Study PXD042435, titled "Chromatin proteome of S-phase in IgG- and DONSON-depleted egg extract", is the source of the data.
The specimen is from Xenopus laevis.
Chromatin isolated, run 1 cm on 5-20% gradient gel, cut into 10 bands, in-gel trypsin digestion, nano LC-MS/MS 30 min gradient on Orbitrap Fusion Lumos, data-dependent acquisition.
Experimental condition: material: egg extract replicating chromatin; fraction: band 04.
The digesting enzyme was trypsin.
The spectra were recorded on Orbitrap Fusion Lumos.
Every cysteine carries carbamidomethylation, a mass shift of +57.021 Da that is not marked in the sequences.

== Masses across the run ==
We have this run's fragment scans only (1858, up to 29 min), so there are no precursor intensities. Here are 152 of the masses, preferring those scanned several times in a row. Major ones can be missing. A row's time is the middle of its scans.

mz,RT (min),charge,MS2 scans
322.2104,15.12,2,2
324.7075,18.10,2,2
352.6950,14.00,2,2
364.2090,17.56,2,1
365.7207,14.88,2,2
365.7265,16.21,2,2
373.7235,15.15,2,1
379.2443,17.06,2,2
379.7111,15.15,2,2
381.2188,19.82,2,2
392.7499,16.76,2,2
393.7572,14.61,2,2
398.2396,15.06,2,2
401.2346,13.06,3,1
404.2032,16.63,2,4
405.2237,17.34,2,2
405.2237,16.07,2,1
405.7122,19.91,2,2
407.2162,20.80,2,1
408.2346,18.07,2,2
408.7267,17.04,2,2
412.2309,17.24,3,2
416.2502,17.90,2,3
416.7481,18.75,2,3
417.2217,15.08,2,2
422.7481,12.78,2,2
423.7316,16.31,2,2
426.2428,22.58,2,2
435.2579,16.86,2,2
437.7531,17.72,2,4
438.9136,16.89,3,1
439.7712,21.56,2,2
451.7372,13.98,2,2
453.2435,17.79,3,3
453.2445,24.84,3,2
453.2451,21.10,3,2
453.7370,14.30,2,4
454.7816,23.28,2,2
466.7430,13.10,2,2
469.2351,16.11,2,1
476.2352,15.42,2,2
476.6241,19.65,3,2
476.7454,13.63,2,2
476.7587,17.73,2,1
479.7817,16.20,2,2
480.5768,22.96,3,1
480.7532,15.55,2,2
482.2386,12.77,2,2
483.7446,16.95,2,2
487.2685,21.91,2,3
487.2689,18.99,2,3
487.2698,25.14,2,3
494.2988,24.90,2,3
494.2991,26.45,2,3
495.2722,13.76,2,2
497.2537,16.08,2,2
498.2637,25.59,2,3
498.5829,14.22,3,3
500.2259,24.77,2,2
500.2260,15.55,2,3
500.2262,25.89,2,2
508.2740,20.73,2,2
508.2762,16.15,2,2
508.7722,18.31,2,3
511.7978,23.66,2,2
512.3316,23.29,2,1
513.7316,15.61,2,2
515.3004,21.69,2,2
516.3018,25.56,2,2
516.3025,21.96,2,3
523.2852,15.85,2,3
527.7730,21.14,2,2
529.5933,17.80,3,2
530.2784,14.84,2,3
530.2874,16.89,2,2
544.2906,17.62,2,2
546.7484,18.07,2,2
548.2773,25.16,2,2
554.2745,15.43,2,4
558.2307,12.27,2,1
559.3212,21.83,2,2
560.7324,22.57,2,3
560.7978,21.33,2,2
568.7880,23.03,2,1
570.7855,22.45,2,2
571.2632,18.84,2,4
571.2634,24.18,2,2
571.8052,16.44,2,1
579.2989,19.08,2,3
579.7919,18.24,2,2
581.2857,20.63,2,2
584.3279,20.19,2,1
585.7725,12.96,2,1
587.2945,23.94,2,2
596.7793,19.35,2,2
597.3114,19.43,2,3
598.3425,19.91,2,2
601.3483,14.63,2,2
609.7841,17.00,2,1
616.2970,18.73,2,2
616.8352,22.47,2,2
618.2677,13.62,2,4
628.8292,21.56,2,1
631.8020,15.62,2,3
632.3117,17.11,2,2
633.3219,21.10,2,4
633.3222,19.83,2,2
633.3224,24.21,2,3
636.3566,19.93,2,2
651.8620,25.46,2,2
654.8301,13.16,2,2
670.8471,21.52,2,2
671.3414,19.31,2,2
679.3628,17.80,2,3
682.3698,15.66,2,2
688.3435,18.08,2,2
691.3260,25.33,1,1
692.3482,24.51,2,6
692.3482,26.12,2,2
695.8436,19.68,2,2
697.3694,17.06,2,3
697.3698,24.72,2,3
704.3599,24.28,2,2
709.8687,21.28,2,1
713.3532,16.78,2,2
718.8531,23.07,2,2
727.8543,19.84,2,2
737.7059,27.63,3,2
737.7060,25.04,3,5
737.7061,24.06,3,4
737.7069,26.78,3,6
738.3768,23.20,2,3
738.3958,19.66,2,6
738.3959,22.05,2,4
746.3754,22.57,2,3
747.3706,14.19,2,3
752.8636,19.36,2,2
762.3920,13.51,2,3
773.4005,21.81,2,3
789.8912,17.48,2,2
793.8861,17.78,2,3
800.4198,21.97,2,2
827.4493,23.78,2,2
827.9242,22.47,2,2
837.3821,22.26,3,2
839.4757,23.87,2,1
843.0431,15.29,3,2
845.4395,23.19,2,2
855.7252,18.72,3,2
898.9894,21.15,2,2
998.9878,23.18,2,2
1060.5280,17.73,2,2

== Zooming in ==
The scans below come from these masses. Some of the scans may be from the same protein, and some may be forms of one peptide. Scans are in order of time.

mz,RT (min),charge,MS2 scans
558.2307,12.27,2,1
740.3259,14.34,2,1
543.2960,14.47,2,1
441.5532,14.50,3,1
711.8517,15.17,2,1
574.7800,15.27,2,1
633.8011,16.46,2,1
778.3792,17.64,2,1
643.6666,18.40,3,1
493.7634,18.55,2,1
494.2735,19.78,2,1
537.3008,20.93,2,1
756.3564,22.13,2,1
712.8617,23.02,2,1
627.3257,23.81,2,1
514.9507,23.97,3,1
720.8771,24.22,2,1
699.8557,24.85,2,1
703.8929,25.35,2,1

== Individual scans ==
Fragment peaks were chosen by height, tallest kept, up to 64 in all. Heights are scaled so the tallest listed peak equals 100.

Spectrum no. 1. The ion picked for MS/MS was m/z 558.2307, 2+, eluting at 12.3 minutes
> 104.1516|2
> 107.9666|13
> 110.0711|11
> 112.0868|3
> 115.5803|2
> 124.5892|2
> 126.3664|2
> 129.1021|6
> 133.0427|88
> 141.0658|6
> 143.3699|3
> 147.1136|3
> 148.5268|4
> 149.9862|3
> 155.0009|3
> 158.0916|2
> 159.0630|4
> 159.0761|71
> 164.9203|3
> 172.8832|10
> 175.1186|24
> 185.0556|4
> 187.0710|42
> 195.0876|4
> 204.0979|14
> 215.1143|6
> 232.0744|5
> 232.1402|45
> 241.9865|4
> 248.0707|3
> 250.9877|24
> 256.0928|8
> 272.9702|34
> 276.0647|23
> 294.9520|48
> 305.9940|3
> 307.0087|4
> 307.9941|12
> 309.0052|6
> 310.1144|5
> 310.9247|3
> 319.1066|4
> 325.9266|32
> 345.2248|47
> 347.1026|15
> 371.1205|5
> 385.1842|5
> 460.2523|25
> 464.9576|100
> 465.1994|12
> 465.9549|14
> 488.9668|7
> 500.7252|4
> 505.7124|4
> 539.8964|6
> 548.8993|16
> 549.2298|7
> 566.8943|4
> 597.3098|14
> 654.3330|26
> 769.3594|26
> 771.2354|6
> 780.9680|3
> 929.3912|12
Peak annotations: 133.0427: immonium C(cam); 159.0761: a2; 345.2248: y3; 232.1402: y2; 187.0710: b2; 769.3594: y7; 654.3330: y6; 460.2523: y4; 175.1186: y1; 276.0647: int. CD; 347.1026: b3; 597.3098: y5; 465.1994: y8^2; 929.3912: y8; 110.0711: immonium H; 549.2298: p-18^2; 771.2354: b7; 215.1143: y2-17; 232.0744: int. AC; 310.1144: int. DGH; 385.1842: y7^2; 195.0876: int. GH; 319.1066: a3; 248.0707: int. CD-28; 112.0868: immonium R-17; 158.0916: y1-17
Potential peptides:
1. DACDGHDIGR: 0.99
Source protein: MGC83295 protein (nup205.S, Q642R6)

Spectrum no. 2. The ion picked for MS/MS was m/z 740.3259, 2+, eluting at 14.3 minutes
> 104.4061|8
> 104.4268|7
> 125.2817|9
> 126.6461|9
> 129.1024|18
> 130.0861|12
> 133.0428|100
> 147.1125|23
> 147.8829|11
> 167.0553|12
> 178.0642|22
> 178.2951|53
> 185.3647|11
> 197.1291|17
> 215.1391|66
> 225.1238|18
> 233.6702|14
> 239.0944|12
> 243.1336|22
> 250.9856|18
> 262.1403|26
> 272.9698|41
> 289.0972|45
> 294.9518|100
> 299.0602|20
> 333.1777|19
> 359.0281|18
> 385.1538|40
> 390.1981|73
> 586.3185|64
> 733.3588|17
Peak annotations: 133.0428: immonium C(cam); 390.1981: y4; 215.1391: a2; 586.3185: y6; 289.0972: int. CQ; 385.1538: b3-18; 262.1403: y2; 147.1125: y1; 243.1336: b2; 333.1777: y3; 129.1024: y1-18; 225.1238: b2-18; 733.3588: y7; 197.1291: int. PV; 130.0861: y1-17
Potential peptides:
1. ELCQSEM(+15.99)PVGADK: 0.99
Source protein: MGC83295 protein (nup205.S, Q642R6)

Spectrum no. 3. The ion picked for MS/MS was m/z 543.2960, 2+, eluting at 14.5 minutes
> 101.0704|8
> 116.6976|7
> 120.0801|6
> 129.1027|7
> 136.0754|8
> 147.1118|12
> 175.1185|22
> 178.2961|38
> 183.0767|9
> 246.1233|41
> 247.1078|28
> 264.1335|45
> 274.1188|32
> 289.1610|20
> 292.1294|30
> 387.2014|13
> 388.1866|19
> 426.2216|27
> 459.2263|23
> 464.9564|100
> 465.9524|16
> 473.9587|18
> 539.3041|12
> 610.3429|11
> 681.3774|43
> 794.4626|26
Peak annotations: 264.1335: a2; 681.3774: y6; 274.1188: b2-18; 292.1294: b2; 426.2216: y3; 794.4626: y7; 459.2263: b4-17; 175.1185: y1; 289.1610: y2; 388.1866: b3-17; 387.2014: b3-18; 539.3041: y4; 610.3429: y5; 136.0754: immonium Y; 101.0704: a1
Potential peptides:
1. QYIAAIHNR: 0.99
Source protein: MGC83295 protein (nup205.S, Q642R6)

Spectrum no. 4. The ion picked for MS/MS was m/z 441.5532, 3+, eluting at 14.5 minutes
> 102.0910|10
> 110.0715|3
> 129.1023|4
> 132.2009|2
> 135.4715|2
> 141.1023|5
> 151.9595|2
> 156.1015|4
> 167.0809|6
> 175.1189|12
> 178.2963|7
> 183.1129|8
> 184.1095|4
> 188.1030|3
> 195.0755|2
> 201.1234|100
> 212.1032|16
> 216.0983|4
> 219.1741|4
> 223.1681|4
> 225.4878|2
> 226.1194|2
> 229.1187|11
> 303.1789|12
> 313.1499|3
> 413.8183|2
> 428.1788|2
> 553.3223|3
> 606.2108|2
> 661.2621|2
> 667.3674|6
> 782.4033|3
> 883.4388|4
Peak annotations: 201.1234: a2; 212.1032: int. PN; 303.1789: y2; 175.1189: y1; 229.1187: b2; 667.3674: y5; 883.4388: y7; 216.0983: int. NT; 184.1095: int. PN-28; 110.0715: immonium H; 188.1030: int. NT-28; 553.3223: y4; 782.4033: y6; 313.1499: int. PNT; 428.1788: int. PNTD
Potential peptides:
1. DLPNTDNIHQR: 0.99
Source protein: MGC83295 protein (nup205.S, Q642R6)

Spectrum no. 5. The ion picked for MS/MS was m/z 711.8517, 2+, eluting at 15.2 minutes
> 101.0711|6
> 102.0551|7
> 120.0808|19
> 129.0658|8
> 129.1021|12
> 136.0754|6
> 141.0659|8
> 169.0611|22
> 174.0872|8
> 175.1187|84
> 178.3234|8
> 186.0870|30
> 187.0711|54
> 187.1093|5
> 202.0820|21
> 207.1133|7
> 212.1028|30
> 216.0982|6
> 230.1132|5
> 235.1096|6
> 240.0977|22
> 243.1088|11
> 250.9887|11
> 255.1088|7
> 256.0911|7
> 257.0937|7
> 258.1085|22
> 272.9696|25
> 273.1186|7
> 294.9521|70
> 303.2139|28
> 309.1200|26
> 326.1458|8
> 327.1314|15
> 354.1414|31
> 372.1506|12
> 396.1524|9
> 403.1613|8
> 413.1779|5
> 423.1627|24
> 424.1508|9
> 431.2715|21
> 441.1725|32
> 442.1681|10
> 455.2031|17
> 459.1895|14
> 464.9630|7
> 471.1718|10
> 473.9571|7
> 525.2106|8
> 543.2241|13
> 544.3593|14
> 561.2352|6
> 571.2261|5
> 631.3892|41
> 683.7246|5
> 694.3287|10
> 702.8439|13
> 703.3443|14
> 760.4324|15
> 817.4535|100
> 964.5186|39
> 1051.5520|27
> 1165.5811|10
Peak annotations: 817.4535: y7; 175.1187: y1; 187.0711: b2; 631.3892: y5; 964.5186: y8; 441.1725: b5-18; 354.1414: b4-18; 186.0870: int. AN; 303.2139: y2; 1051.5520: y9; 169.0611: b2-18; 240.0977: b3-18; 258.1085: b3; 431.2715: y3; 202.0820: int. NS; 120.0808: immonium F; 760.4324: y6; 544.3593: y4; 703.3443: p-17^2; 702.8439: p-18^2; 372.1506: b4; 243.1088: int. GAN; 129.0658: int. GA; 174.0872: int. NS-28; 102.0551: a1; 273.1186: int. ANS; 207.1133: int. SF-28; 255.1088: int. ANS-18; 235.1096: int. SF; 101.0711: immonium Q; 230.1132: a3
Potential peptides:
1. EGANSFGESLQKR: 0.99
Source protein: MGC83295 protein (nup205.S, Q642R6)

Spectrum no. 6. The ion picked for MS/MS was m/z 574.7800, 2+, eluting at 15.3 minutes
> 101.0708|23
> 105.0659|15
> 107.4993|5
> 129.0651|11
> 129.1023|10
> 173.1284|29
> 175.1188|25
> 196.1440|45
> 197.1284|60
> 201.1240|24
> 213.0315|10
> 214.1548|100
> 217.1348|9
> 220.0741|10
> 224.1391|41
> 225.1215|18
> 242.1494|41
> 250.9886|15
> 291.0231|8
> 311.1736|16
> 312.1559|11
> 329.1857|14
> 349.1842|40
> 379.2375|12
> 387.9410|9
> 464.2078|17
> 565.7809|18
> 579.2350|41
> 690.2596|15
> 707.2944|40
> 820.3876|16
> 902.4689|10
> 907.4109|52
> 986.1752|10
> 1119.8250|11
Peak annotations: 214.1548: a2; 907.4109: y8; 579.2350: y5; 224.1391: b2-18; 242.1494: b2; 349.1842: y3; 707.2944: y6; 173.1284: int. LS-28; 175.1188: y1; 201.1240: int. LS; 101.0708: a1; 565.7809: p-18^2; 225.1215: b2-17; 464.2078: y4; 820.3876: y7; 311.1736: b3-18; 690.2596: y6-17; 329.1857: b3; 312.1559: b3-17
Potential peptides:
1. QLSLQDDSSR: 0.99
Source protein: MGC83295 protein (nup205.S, Q642R6)

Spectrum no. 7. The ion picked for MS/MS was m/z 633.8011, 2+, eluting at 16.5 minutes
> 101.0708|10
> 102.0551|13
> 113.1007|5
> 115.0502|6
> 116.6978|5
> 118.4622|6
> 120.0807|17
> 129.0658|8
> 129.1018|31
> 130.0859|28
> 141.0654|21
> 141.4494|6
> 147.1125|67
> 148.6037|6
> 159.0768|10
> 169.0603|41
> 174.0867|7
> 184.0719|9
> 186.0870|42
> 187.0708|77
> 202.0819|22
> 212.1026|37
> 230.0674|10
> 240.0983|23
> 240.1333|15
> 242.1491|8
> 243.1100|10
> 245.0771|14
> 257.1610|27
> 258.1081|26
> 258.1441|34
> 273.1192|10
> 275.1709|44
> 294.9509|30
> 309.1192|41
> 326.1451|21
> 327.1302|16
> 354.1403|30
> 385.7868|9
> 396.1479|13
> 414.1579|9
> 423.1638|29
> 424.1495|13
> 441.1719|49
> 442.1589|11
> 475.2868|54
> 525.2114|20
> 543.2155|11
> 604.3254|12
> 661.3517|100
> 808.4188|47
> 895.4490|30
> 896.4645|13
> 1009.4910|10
Against scan 5, this peptide measures about 156.10 Da lighter. Recurring here: scan 5's b2 and b3. Moved by the same mass: scan 5's y2 to 147.1125 (y1 here), y3 to 275.1709 (y2 here), y5 to 475.2868 (y4 here), y6 to 604.3254 (y5 here), y7 to 661.3517 (y6 here).
Peak annotations: 661.3517: y6; 187.0708: b2; 147.1125: y1; 475.2868: y4; 441.1719: b5-18; 808.4188: y7; 275.1709: y2; 186.0870: int. AN; 169.0603: b2-18; 258.1441: y2-17; 129.1018: y1-18; 354.1403: b4-18; 895.4490: y8; 130.0859: y1-17; 257.1610: y2-18; 258.1081: b3; 240.0983: b3-18; 202.0819: int. NS; 120.0807: immonium F; 102.0551: a1; 604.3254: y5; 442.1589: b5-17; 159.0768: a2; 1009.4910: y9; 243.1100: int. GAN; 273.1192: int. ANS; 101.0708: immonium Q; 184.0719: int. NS-18; 129.0658: int. GA; 242.1491: int. LQ; 174.0867: int. NS-28
Potential peptides:
1. EGANSFGESLQK: 0.99
Source protein: MGC83295 protein (nup205.S, Q642R6)

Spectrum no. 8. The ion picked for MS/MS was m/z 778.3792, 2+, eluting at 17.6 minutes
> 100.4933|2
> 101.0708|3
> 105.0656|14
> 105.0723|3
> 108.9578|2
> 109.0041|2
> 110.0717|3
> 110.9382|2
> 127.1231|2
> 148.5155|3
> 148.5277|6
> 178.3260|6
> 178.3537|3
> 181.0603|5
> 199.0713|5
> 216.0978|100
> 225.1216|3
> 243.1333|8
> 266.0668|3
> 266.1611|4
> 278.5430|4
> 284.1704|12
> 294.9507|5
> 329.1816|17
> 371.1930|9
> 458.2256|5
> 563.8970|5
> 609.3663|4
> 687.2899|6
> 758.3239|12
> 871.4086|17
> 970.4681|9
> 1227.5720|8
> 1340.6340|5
Peak annotations: 216.0978: b2; 329.1816: b3; 871.4086: y7; 758.3239: y6; 284.1704: y2; 371.1930: int. QIE; 970.4681: y8; 1227.5720: y10; 243.1333: int. IE; 687.2899: y5; 458.2256: b4; 199.0713: b2-17; 266.1611: y2-18; 101.0708: immonium Q; 225.1216: int. IE-18; 110.0717: immonium H
Potential peptides:
1. SQIEQVIANCEHK: 0.99
Source protein: MGC83295 protein (nup205.S, Q642R6)

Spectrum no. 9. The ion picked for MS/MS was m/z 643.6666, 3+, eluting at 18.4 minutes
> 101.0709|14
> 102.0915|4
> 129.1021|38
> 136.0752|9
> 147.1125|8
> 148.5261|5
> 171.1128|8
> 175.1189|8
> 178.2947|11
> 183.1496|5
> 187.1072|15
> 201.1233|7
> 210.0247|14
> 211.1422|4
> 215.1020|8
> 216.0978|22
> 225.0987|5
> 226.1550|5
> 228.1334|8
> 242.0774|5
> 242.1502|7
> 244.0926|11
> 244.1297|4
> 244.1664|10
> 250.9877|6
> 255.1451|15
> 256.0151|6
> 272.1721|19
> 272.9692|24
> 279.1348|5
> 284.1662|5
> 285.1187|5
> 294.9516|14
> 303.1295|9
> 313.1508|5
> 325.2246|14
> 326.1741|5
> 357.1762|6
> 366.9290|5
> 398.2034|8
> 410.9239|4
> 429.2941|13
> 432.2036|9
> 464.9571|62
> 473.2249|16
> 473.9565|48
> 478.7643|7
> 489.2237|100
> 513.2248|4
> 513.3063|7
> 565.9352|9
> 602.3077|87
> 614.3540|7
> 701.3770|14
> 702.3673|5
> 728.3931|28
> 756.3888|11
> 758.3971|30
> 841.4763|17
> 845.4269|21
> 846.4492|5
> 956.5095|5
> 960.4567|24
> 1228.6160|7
Peak annotations: 489.2237: y4; 602.3077: y5; 758.3971: y7; 728.3931: b7; 960.4567: y9; 216.0978: int. TN; 845.4269: y8; 272.1721: y2; 841.4763: b8; 255.1451: y2-17; 187.1072: int. VS; 325.2246: b3; 101.0709: immonium Q; 701.3770: y6; 244.0926: int. QD; 432.2036: y3; 175.1189: y1; 171.1128: int. LG; 228.1334: int. NL; 242.1502: int. LQ; 513.3063: b5; 614.3540: b6; 1228.6160: b12; 357.1762: int. LQD; 226.1550: b2; 244.1297: int. SGV
Potential peptides:
1. KPVSTTNLQDSGVLGCPR: 0.99
Source protein: MGC83295 protein (nup205.S, Q642R6)

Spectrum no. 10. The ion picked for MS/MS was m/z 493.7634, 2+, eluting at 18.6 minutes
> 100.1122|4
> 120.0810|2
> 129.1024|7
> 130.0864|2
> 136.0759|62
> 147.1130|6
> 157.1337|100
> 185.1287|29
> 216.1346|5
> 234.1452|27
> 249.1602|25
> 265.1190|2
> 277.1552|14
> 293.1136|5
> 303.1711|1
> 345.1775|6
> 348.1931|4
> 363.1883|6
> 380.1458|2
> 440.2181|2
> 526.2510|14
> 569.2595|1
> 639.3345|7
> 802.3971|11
Peak annotations: 157.1337: a2; 136.0759: immonium Y; 185.1287: b2; 234.1452: y2; 249.1602: int. LY-28; 277.1552: int. LY; 526.2510: y4; 802.3971: y6; 639.3345: y5; 129.1024: y1-18; 147.1130: y1; 345.1775: y3-18; 363.1883: y3; 293.1136: int. YE; 216.1346: y2-18; 348.1931: b3; 265.1190: int. YE-28; 380.1458: int. YES; 440.2181: int. YIY; 130.0864: y1-17; 569.2595: int. YIYE
Potential peptides:
1. ALYIYESK: 0.99
Source protein: MGC83295 protein (nup205.S, Q642R6)

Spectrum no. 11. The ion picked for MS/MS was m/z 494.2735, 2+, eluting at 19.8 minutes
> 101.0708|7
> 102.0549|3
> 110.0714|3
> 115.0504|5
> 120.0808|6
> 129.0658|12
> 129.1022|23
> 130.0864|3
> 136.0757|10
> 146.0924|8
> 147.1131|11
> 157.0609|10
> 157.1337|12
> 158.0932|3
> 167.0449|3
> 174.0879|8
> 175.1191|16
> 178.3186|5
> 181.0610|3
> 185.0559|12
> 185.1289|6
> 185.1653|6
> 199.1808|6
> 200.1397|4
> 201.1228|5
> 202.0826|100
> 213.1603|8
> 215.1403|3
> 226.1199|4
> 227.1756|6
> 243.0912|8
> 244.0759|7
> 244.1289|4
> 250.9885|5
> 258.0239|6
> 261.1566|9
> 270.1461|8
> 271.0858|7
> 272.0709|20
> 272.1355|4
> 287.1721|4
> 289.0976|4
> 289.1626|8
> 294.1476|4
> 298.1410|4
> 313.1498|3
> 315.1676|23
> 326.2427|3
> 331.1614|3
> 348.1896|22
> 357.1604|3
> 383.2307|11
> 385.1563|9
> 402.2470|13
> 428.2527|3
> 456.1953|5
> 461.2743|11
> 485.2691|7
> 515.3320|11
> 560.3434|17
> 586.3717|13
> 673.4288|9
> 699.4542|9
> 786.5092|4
Peak annotations: 272.0709: b2-17; 175.1191: y1; 402.2470: y3; 586.3717: y5; 515.3320: y4; 385.1563: b3-17; 699.4542: y6; 289.1626: y2; 101.0708: a1; 485.2691: p-18^2; 271.0858: b2-18; 456.1953: b4-17; 272.1355: y2-17; 289.0976: b2; 158.0932: y1-17
Potential peptides:
1. QCLALLNR: 0.99
Source protein: MGC83295 protein (nup205.S, Q642R6)

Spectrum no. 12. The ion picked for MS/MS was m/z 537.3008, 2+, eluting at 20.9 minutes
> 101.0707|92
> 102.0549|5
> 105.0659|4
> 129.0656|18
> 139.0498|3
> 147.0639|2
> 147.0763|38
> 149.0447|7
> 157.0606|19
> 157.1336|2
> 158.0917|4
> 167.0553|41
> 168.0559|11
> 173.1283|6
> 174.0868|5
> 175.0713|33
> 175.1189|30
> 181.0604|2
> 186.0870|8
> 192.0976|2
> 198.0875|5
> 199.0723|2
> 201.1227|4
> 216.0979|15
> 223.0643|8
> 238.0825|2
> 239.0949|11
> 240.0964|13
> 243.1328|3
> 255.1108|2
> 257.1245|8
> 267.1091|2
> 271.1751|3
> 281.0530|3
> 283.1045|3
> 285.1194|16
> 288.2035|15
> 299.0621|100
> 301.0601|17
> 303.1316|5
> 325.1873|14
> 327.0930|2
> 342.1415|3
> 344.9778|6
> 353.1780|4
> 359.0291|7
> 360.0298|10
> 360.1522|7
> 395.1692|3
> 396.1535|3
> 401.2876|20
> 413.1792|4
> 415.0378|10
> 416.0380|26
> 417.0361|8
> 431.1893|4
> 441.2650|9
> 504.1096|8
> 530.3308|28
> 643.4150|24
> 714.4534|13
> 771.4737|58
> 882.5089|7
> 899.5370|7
Peak annotations: 101.0707: immonium Q; 771.4737: y7; 147.0763: a2; 175.0713: b2; 175.1189: y1; 530.3308: y4; 643.4150: y5; 401.2876: y3; 157.0606: b2-18; 129.0656: int. GA; 285.1194: b3-18; 288.2035: y2; 216.0979: int. SQ; 714.4534: y6; 441.2650: y8-18^2; 186.0870: int. QG; 257.1245: int. QGA; 360.1522: b4; 899.5370: y8; 882.5089: y8-17; 102.0549: immonium E; 303.1316: b3; 198.0875: int. SQ-18; 431.1893: b5; 413.1792: b5-18; 158.0917: y1-17; 271.1751: y2-17; 243.1328: int. IE; 342.1415: b4-18
Potential peptides:
1. SSQGAIELLR: 0.50
2. SSQGALELLR: 0.50
These differ only by I and L, which have the same mass.
Source protein: MGC83295 protein (nup205.S, Q642R6)

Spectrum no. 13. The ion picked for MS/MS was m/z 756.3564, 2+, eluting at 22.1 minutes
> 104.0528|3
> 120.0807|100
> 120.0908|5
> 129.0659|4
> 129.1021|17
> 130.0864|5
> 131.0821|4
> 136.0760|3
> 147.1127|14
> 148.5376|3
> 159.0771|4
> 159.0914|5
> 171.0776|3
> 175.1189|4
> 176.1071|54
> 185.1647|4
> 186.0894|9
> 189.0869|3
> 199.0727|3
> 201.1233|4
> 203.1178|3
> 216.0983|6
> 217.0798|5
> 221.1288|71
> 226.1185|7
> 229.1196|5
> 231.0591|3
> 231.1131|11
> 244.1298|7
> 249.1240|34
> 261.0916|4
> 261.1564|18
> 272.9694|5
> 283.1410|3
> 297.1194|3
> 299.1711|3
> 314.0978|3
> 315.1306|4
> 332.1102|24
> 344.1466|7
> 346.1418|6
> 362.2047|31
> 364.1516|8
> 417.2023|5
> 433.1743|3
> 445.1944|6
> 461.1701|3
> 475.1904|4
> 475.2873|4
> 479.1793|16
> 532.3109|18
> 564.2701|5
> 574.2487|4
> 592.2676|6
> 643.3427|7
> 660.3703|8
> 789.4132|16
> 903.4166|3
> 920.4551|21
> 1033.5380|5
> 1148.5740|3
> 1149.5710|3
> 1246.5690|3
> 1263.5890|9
Peak annotations: 120.0807: immonium F; 221.1288: a2; 249.1240: b2; 362.2047: y3; 332.1102: int. TDD; 920.4551: y8; 261.1564: y2; 532.3109: y5; 129.1021: y1-18; 479.1793: b4; 789.4132: y7; 147.1127: y1; 231.1131: b2-18; 186.0894: int. QG; 1263.5890: y11; 660.3703: y6; 364.1516: b3; 344.1466: int. DDL; 244.1298: y2-17; 643.3427: y6-17; 445.1944: int. TDDL; 592.2676: b5; 346.1418: b3-18; 216.0983: int. TN; 229.1196: int. DL; 130.0864: y1-17; 564.2701: a5; 1033.5380: y9; 315.1306: int. EQG; 475.2873: y4; 475.1904: int. DDLM; 261.0916: int. ME; 201.1233: int. DL-28; 574.2487: b5-18; 314.0978: int. TDD-18; 1149.5710: y10 13C; 297.1194: int. EQG-18; 461.1701: b4-18; 299.1711: int. QGL; 1148.5740: y10; 1246.5690: y11-17; 104.0528: immonium M
Potential peptides:
1. FTDDLMEQGLTNK: 0.99
Source protein: MGC83295 protein (nup205.S, Q642R6)

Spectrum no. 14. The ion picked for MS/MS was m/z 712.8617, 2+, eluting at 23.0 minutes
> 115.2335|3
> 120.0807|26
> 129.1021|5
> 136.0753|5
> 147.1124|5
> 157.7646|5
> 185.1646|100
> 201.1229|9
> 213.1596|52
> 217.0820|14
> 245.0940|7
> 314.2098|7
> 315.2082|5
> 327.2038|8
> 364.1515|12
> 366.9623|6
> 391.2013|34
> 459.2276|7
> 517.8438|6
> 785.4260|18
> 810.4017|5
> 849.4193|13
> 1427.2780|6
Peak annotations: 185.1646: a2; 213.1596: b2; 391.2013: y3; 120.0807: immonium F; 785.4260: y7-64; 217.0820: int. TD; 849.4193: y7; 364.1515: int. TDF; 201.1229: int. VT; 327.2038: y3-64; 314.2098: b3; 245.0940: int. M(+15.99)P; 459.2276: int. PTLM(+15.99); 129.1021: y1-18; 147.1124: y1
Potential peptides:
1. LVTDFPTLM(+15.99)PM(+15.99)K: 0.90
Source protein: MGC83295 protein (nup205.S, Q642R6)

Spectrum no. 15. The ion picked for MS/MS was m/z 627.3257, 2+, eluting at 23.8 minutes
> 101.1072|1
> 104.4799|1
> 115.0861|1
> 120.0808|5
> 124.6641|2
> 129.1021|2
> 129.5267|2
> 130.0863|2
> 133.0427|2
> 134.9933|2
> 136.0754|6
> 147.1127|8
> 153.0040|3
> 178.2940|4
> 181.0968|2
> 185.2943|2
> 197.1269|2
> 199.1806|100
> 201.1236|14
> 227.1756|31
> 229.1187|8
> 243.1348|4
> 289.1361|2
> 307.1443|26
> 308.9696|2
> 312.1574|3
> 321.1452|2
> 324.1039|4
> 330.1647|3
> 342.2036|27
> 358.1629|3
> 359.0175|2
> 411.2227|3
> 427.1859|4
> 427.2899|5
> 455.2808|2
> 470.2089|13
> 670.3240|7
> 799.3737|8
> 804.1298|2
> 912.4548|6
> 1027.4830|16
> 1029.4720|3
Peak annotations: 199.1806: a2; 227.1756: b2; 342.2036: b3; 307.1443: y2; 1027.4830: y8; 201.1236: int. SL; 470.2089: y3; 229.1187: int. LD; 799.3737: y6; 147.1127: y1; 670.3240: y5; 136.0754: immonium Y; 912.4548: y7; 427.2899: a4; 243.1348: int. IE; 324.1039: int. YC; 312.1574: int. IES-18; 358.1629: int. DIE; 330.1647: int. IES; 129.1021: y1-18; 130.0863: y1-17; 455.2808: b4; 289.1361: y2-18; 133.0427: immonium C(cam); 101.1072: immonium K
Potential peptides:
1. LLDIESLYCK: 0.99
Source protein: MGC83295 protein (nup205.S, Q642R6)

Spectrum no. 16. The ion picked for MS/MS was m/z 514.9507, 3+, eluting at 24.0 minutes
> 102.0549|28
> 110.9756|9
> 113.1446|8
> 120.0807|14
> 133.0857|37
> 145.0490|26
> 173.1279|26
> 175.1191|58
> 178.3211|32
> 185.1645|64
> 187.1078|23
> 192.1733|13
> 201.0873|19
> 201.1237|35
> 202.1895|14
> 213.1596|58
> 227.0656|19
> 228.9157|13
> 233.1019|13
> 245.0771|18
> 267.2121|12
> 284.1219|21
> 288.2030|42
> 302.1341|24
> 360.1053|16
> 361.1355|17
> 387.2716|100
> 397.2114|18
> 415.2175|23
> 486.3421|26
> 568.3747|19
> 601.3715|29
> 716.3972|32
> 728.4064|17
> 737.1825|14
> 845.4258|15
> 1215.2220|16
Peak annotations: 387.2716: y3; 185.1645: a2; 175.1191: y1; 213.1596: b2; 288.2030: y2; 201.1237: int. SL; 716.3972: y6; 601.3715: y5; 102.0549: immonium E; 486.3421: y4; 173.1279: int. SL-28; 302.1341: int. VDS; 415.2175: int. LVDS; 284.1219: int. VDS-18; 201.0873: int. AE; 227.0656: int. ED-18; 245.0771: int. ED; 360.1053: int. EDD; 845.4258: y7
Potential peptides:
1. VLVDSLAEDDVVLR: 0.99
Source protein: MGC83295 protein (nup205.S, Q642R6)

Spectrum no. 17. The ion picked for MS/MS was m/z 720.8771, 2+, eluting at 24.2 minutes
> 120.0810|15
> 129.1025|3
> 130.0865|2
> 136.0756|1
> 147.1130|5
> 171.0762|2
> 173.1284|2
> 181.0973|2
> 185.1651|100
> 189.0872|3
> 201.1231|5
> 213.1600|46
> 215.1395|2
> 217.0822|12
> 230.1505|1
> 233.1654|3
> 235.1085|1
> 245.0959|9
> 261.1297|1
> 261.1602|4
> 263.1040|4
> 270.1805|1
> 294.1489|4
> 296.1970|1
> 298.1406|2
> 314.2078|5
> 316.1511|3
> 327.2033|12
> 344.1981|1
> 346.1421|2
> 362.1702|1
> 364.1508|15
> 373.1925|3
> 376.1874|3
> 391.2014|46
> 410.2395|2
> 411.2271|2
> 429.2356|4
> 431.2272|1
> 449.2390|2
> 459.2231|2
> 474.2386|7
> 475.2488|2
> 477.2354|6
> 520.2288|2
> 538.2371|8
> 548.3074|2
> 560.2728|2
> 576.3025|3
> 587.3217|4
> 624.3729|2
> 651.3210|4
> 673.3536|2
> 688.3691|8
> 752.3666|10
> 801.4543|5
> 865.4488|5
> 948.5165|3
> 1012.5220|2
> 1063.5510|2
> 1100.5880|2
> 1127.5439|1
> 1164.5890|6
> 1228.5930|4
Peak annotations: 185.1651: a2; 213.1600: b2; 391.2014: y3; 120.0810: immonium F; 364.1508: int. TDF; 217.0822: int. TD; 327.2033: y3-64; 752.3666: y6; 245.0959: int. M(+15.99)P; 688.3691: y6-64; 538.2371: y4; 474.2386: y4-64; 477.2354: int. TDFL; 865.4488: y7; 314.2078: b3; 801.4543: y7-64; 147.1130: y1; 201.1231: int. VT; 429.2356: b4; 261.1602: int. FL; 651.3210: y5; 1228.5930: y10; 263.1040: int. DF; 294.1489: y2; 587.3217: y5-64; 129.1025: y1-18; 376.1874: int. DFL; 233.1654: int. FL-28; 316.1511: int. VTD; 373.1925: y3-18; 189.0872: int. TD-28; 576.3025: b5; 1012.5220: y8; 173.1284: int. VT-28; 1063.5510: y9-64; 548.3074: a5; 411.2271: b4-18; 130.0865: y1-17; 346.1421: int. TDF-18; 215.1395: int. LT; 520.2288: y4-18; 298.1406: int. VTD-18; 235.1085: int. DF-28; 230.1505: y2-64; 1127.5439: y9; 296.1970: b3-18
Potential peptides:
1. LVTDFLTLM(+15.99)PM(+15.99)K: 0.99
Source protein: a variant or close relative of MGC83295 protein (nup205.S, Q642R6)

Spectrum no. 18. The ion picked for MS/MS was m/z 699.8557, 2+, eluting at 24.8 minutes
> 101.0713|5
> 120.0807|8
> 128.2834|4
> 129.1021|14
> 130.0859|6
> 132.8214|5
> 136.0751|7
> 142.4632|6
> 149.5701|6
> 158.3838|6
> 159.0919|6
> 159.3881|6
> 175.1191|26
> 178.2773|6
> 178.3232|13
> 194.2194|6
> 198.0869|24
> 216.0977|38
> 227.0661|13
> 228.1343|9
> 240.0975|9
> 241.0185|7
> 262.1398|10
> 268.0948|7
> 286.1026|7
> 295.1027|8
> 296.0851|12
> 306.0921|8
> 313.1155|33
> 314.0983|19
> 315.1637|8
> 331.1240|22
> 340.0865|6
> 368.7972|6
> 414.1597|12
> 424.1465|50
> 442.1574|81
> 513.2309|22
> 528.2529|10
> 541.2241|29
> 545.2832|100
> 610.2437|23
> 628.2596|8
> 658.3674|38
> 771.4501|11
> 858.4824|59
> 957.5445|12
Peak annotations: 545.2832: y4; 442.1574: b4; 858.4824: y7; 424.1465: b4-18; 216.0977: int. SQ; 658.3674: y5; 313.1155: int. DSQ-18; 541.2241: b5; 175.1191: y1; 198.0869: int. SQ-18; 610.2437: b6-18; 513.2309: a5; 331.1240: int. DSQ; 314.0983: b3; 227.0661: b2; 957.5445: y8; 296.0851: b3-18; 414.1597: a4; 771.4501: y6; 528.2529: y4-17; 228.1343: int. QV; 628.2596: b6; 315.1637: int. SQV; 286.1026: a3; 159.0919: immonium W; 101.0713: immonium Q
Potential peptides:
1. (-17.03)-QDSQVSILPSWR: 0.99
Source protein: MGC83295 protein (nup205.S, Q642R6)

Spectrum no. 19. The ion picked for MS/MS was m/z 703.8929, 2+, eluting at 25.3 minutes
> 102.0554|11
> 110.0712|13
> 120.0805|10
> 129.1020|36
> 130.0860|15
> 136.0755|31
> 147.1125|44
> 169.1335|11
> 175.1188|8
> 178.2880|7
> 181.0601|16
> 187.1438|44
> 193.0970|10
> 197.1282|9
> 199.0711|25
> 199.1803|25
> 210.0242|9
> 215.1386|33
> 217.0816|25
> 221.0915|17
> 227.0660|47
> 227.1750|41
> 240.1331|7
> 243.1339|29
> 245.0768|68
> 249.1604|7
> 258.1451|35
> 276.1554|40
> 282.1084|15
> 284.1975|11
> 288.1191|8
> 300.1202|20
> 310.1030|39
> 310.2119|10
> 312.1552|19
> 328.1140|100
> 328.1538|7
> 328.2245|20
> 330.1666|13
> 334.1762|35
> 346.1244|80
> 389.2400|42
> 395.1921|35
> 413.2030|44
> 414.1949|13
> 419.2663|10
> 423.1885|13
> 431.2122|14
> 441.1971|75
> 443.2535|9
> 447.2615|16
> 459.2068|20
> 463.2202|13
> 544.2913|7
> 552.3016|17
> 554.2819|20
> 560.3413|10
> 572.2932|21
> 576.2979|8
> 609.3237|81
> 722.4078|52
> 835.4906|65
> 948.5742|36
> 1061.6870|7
Peak annotations: 328.1140: b3-18; 609.3237: y5; 346.1244: b3; 441.1971: b4-18; 245.0768: b2; 835.4906: y7; 722.4078: y6; 227.0660: b2-18; 187.1438: int. TL-28; 147.1125: y1; 389.2400: y3; 227.1750: int. LL; 276.1554: y2; 129.1020: y1-18; 948.5742: y8; 258.1451: y2-18; 334.1762: int. IGY; 215.1386: int. TL; 136.0755: immonium Y; 243.1339: int. LE; 199.1803: int. LL-28; 217.0816: a2; 572.2932: b5; 554.2819: b5-18; 459.2068: b4; 328.2245: int. TLL; 312.1552: int. DTL-18; 552.3016: y4; 221.0915: int. GY; 447.2615: int. LIGY; 130.0860: y1-17; 431.2122: a4; 463.2202: int. GYLE; 330.1666: int. DTL; 284.1975: int. LIG; 102.0554: a1; 310.2119: int. TLL-18; 193.0970: int. GY-28; 197.1282: int. TL-18
Potential peptides:
1. EDTLLLIGYLEK: 0.99
Source protein: MGC83295 protein (nup205.S, Q642R6)

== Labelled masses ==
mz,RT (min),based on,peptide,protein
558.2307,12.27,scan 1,DACDGHDIGR,nup205.S
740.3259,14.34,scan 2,ELCQSEM(+15.99)PVGADK,nup205.S
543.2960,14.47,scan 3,QYIAAIHNR,nup205.S
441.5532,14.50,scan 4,DLPNTDNIHQR,nup205.S
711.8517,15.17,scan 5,EGANSFGESLQKR,nup205.S
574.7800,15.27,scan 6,QLSLQDDSSR,nup205.S
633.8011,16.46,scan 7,EGANSFGESLQK,nup205.S
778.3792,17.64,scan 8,SQIEQVIANCEHK,nup205.S
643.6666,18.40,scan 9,KPVSTTNLQDSGVLGCPR,nup205.S
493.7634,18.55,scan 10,ALYIYESK,nup205.S
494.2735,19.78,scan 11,QCLALLNR,nup205.S
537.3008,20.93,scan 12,SSQGAIELLR (I or L uncertain),nup205.S
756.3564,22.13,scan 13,FTDDLMEQGLTNK,nup205.S
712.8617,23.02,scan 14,LVTDFPTLM(+15.99)PM(+15.99)K,nup205.S
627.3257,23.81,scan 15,LLDIESLYCK,nup205.S
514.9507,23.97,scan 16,VLVDSLAEDDVVLR,nup205.S
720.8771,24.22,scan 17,LVTDFLTLM(+15.99)PM(+15.99)K,a variant or close relative of nup205.S
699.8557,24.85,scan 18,(-17.03)-QDSQVSILPSWR,nup205.S
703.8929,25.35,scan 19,EDTLLLIGYLEK,nup205.S

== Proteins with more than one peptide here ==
- Scans 1, 2, 3, 4, 5, 6, 7, 8, 9, 10, 11, 12, 13, 14, 15, 16, 17, 18 and 19: 19 peptides of MGC83295 protein (nup205.S, Q642R6) or of its close relatives.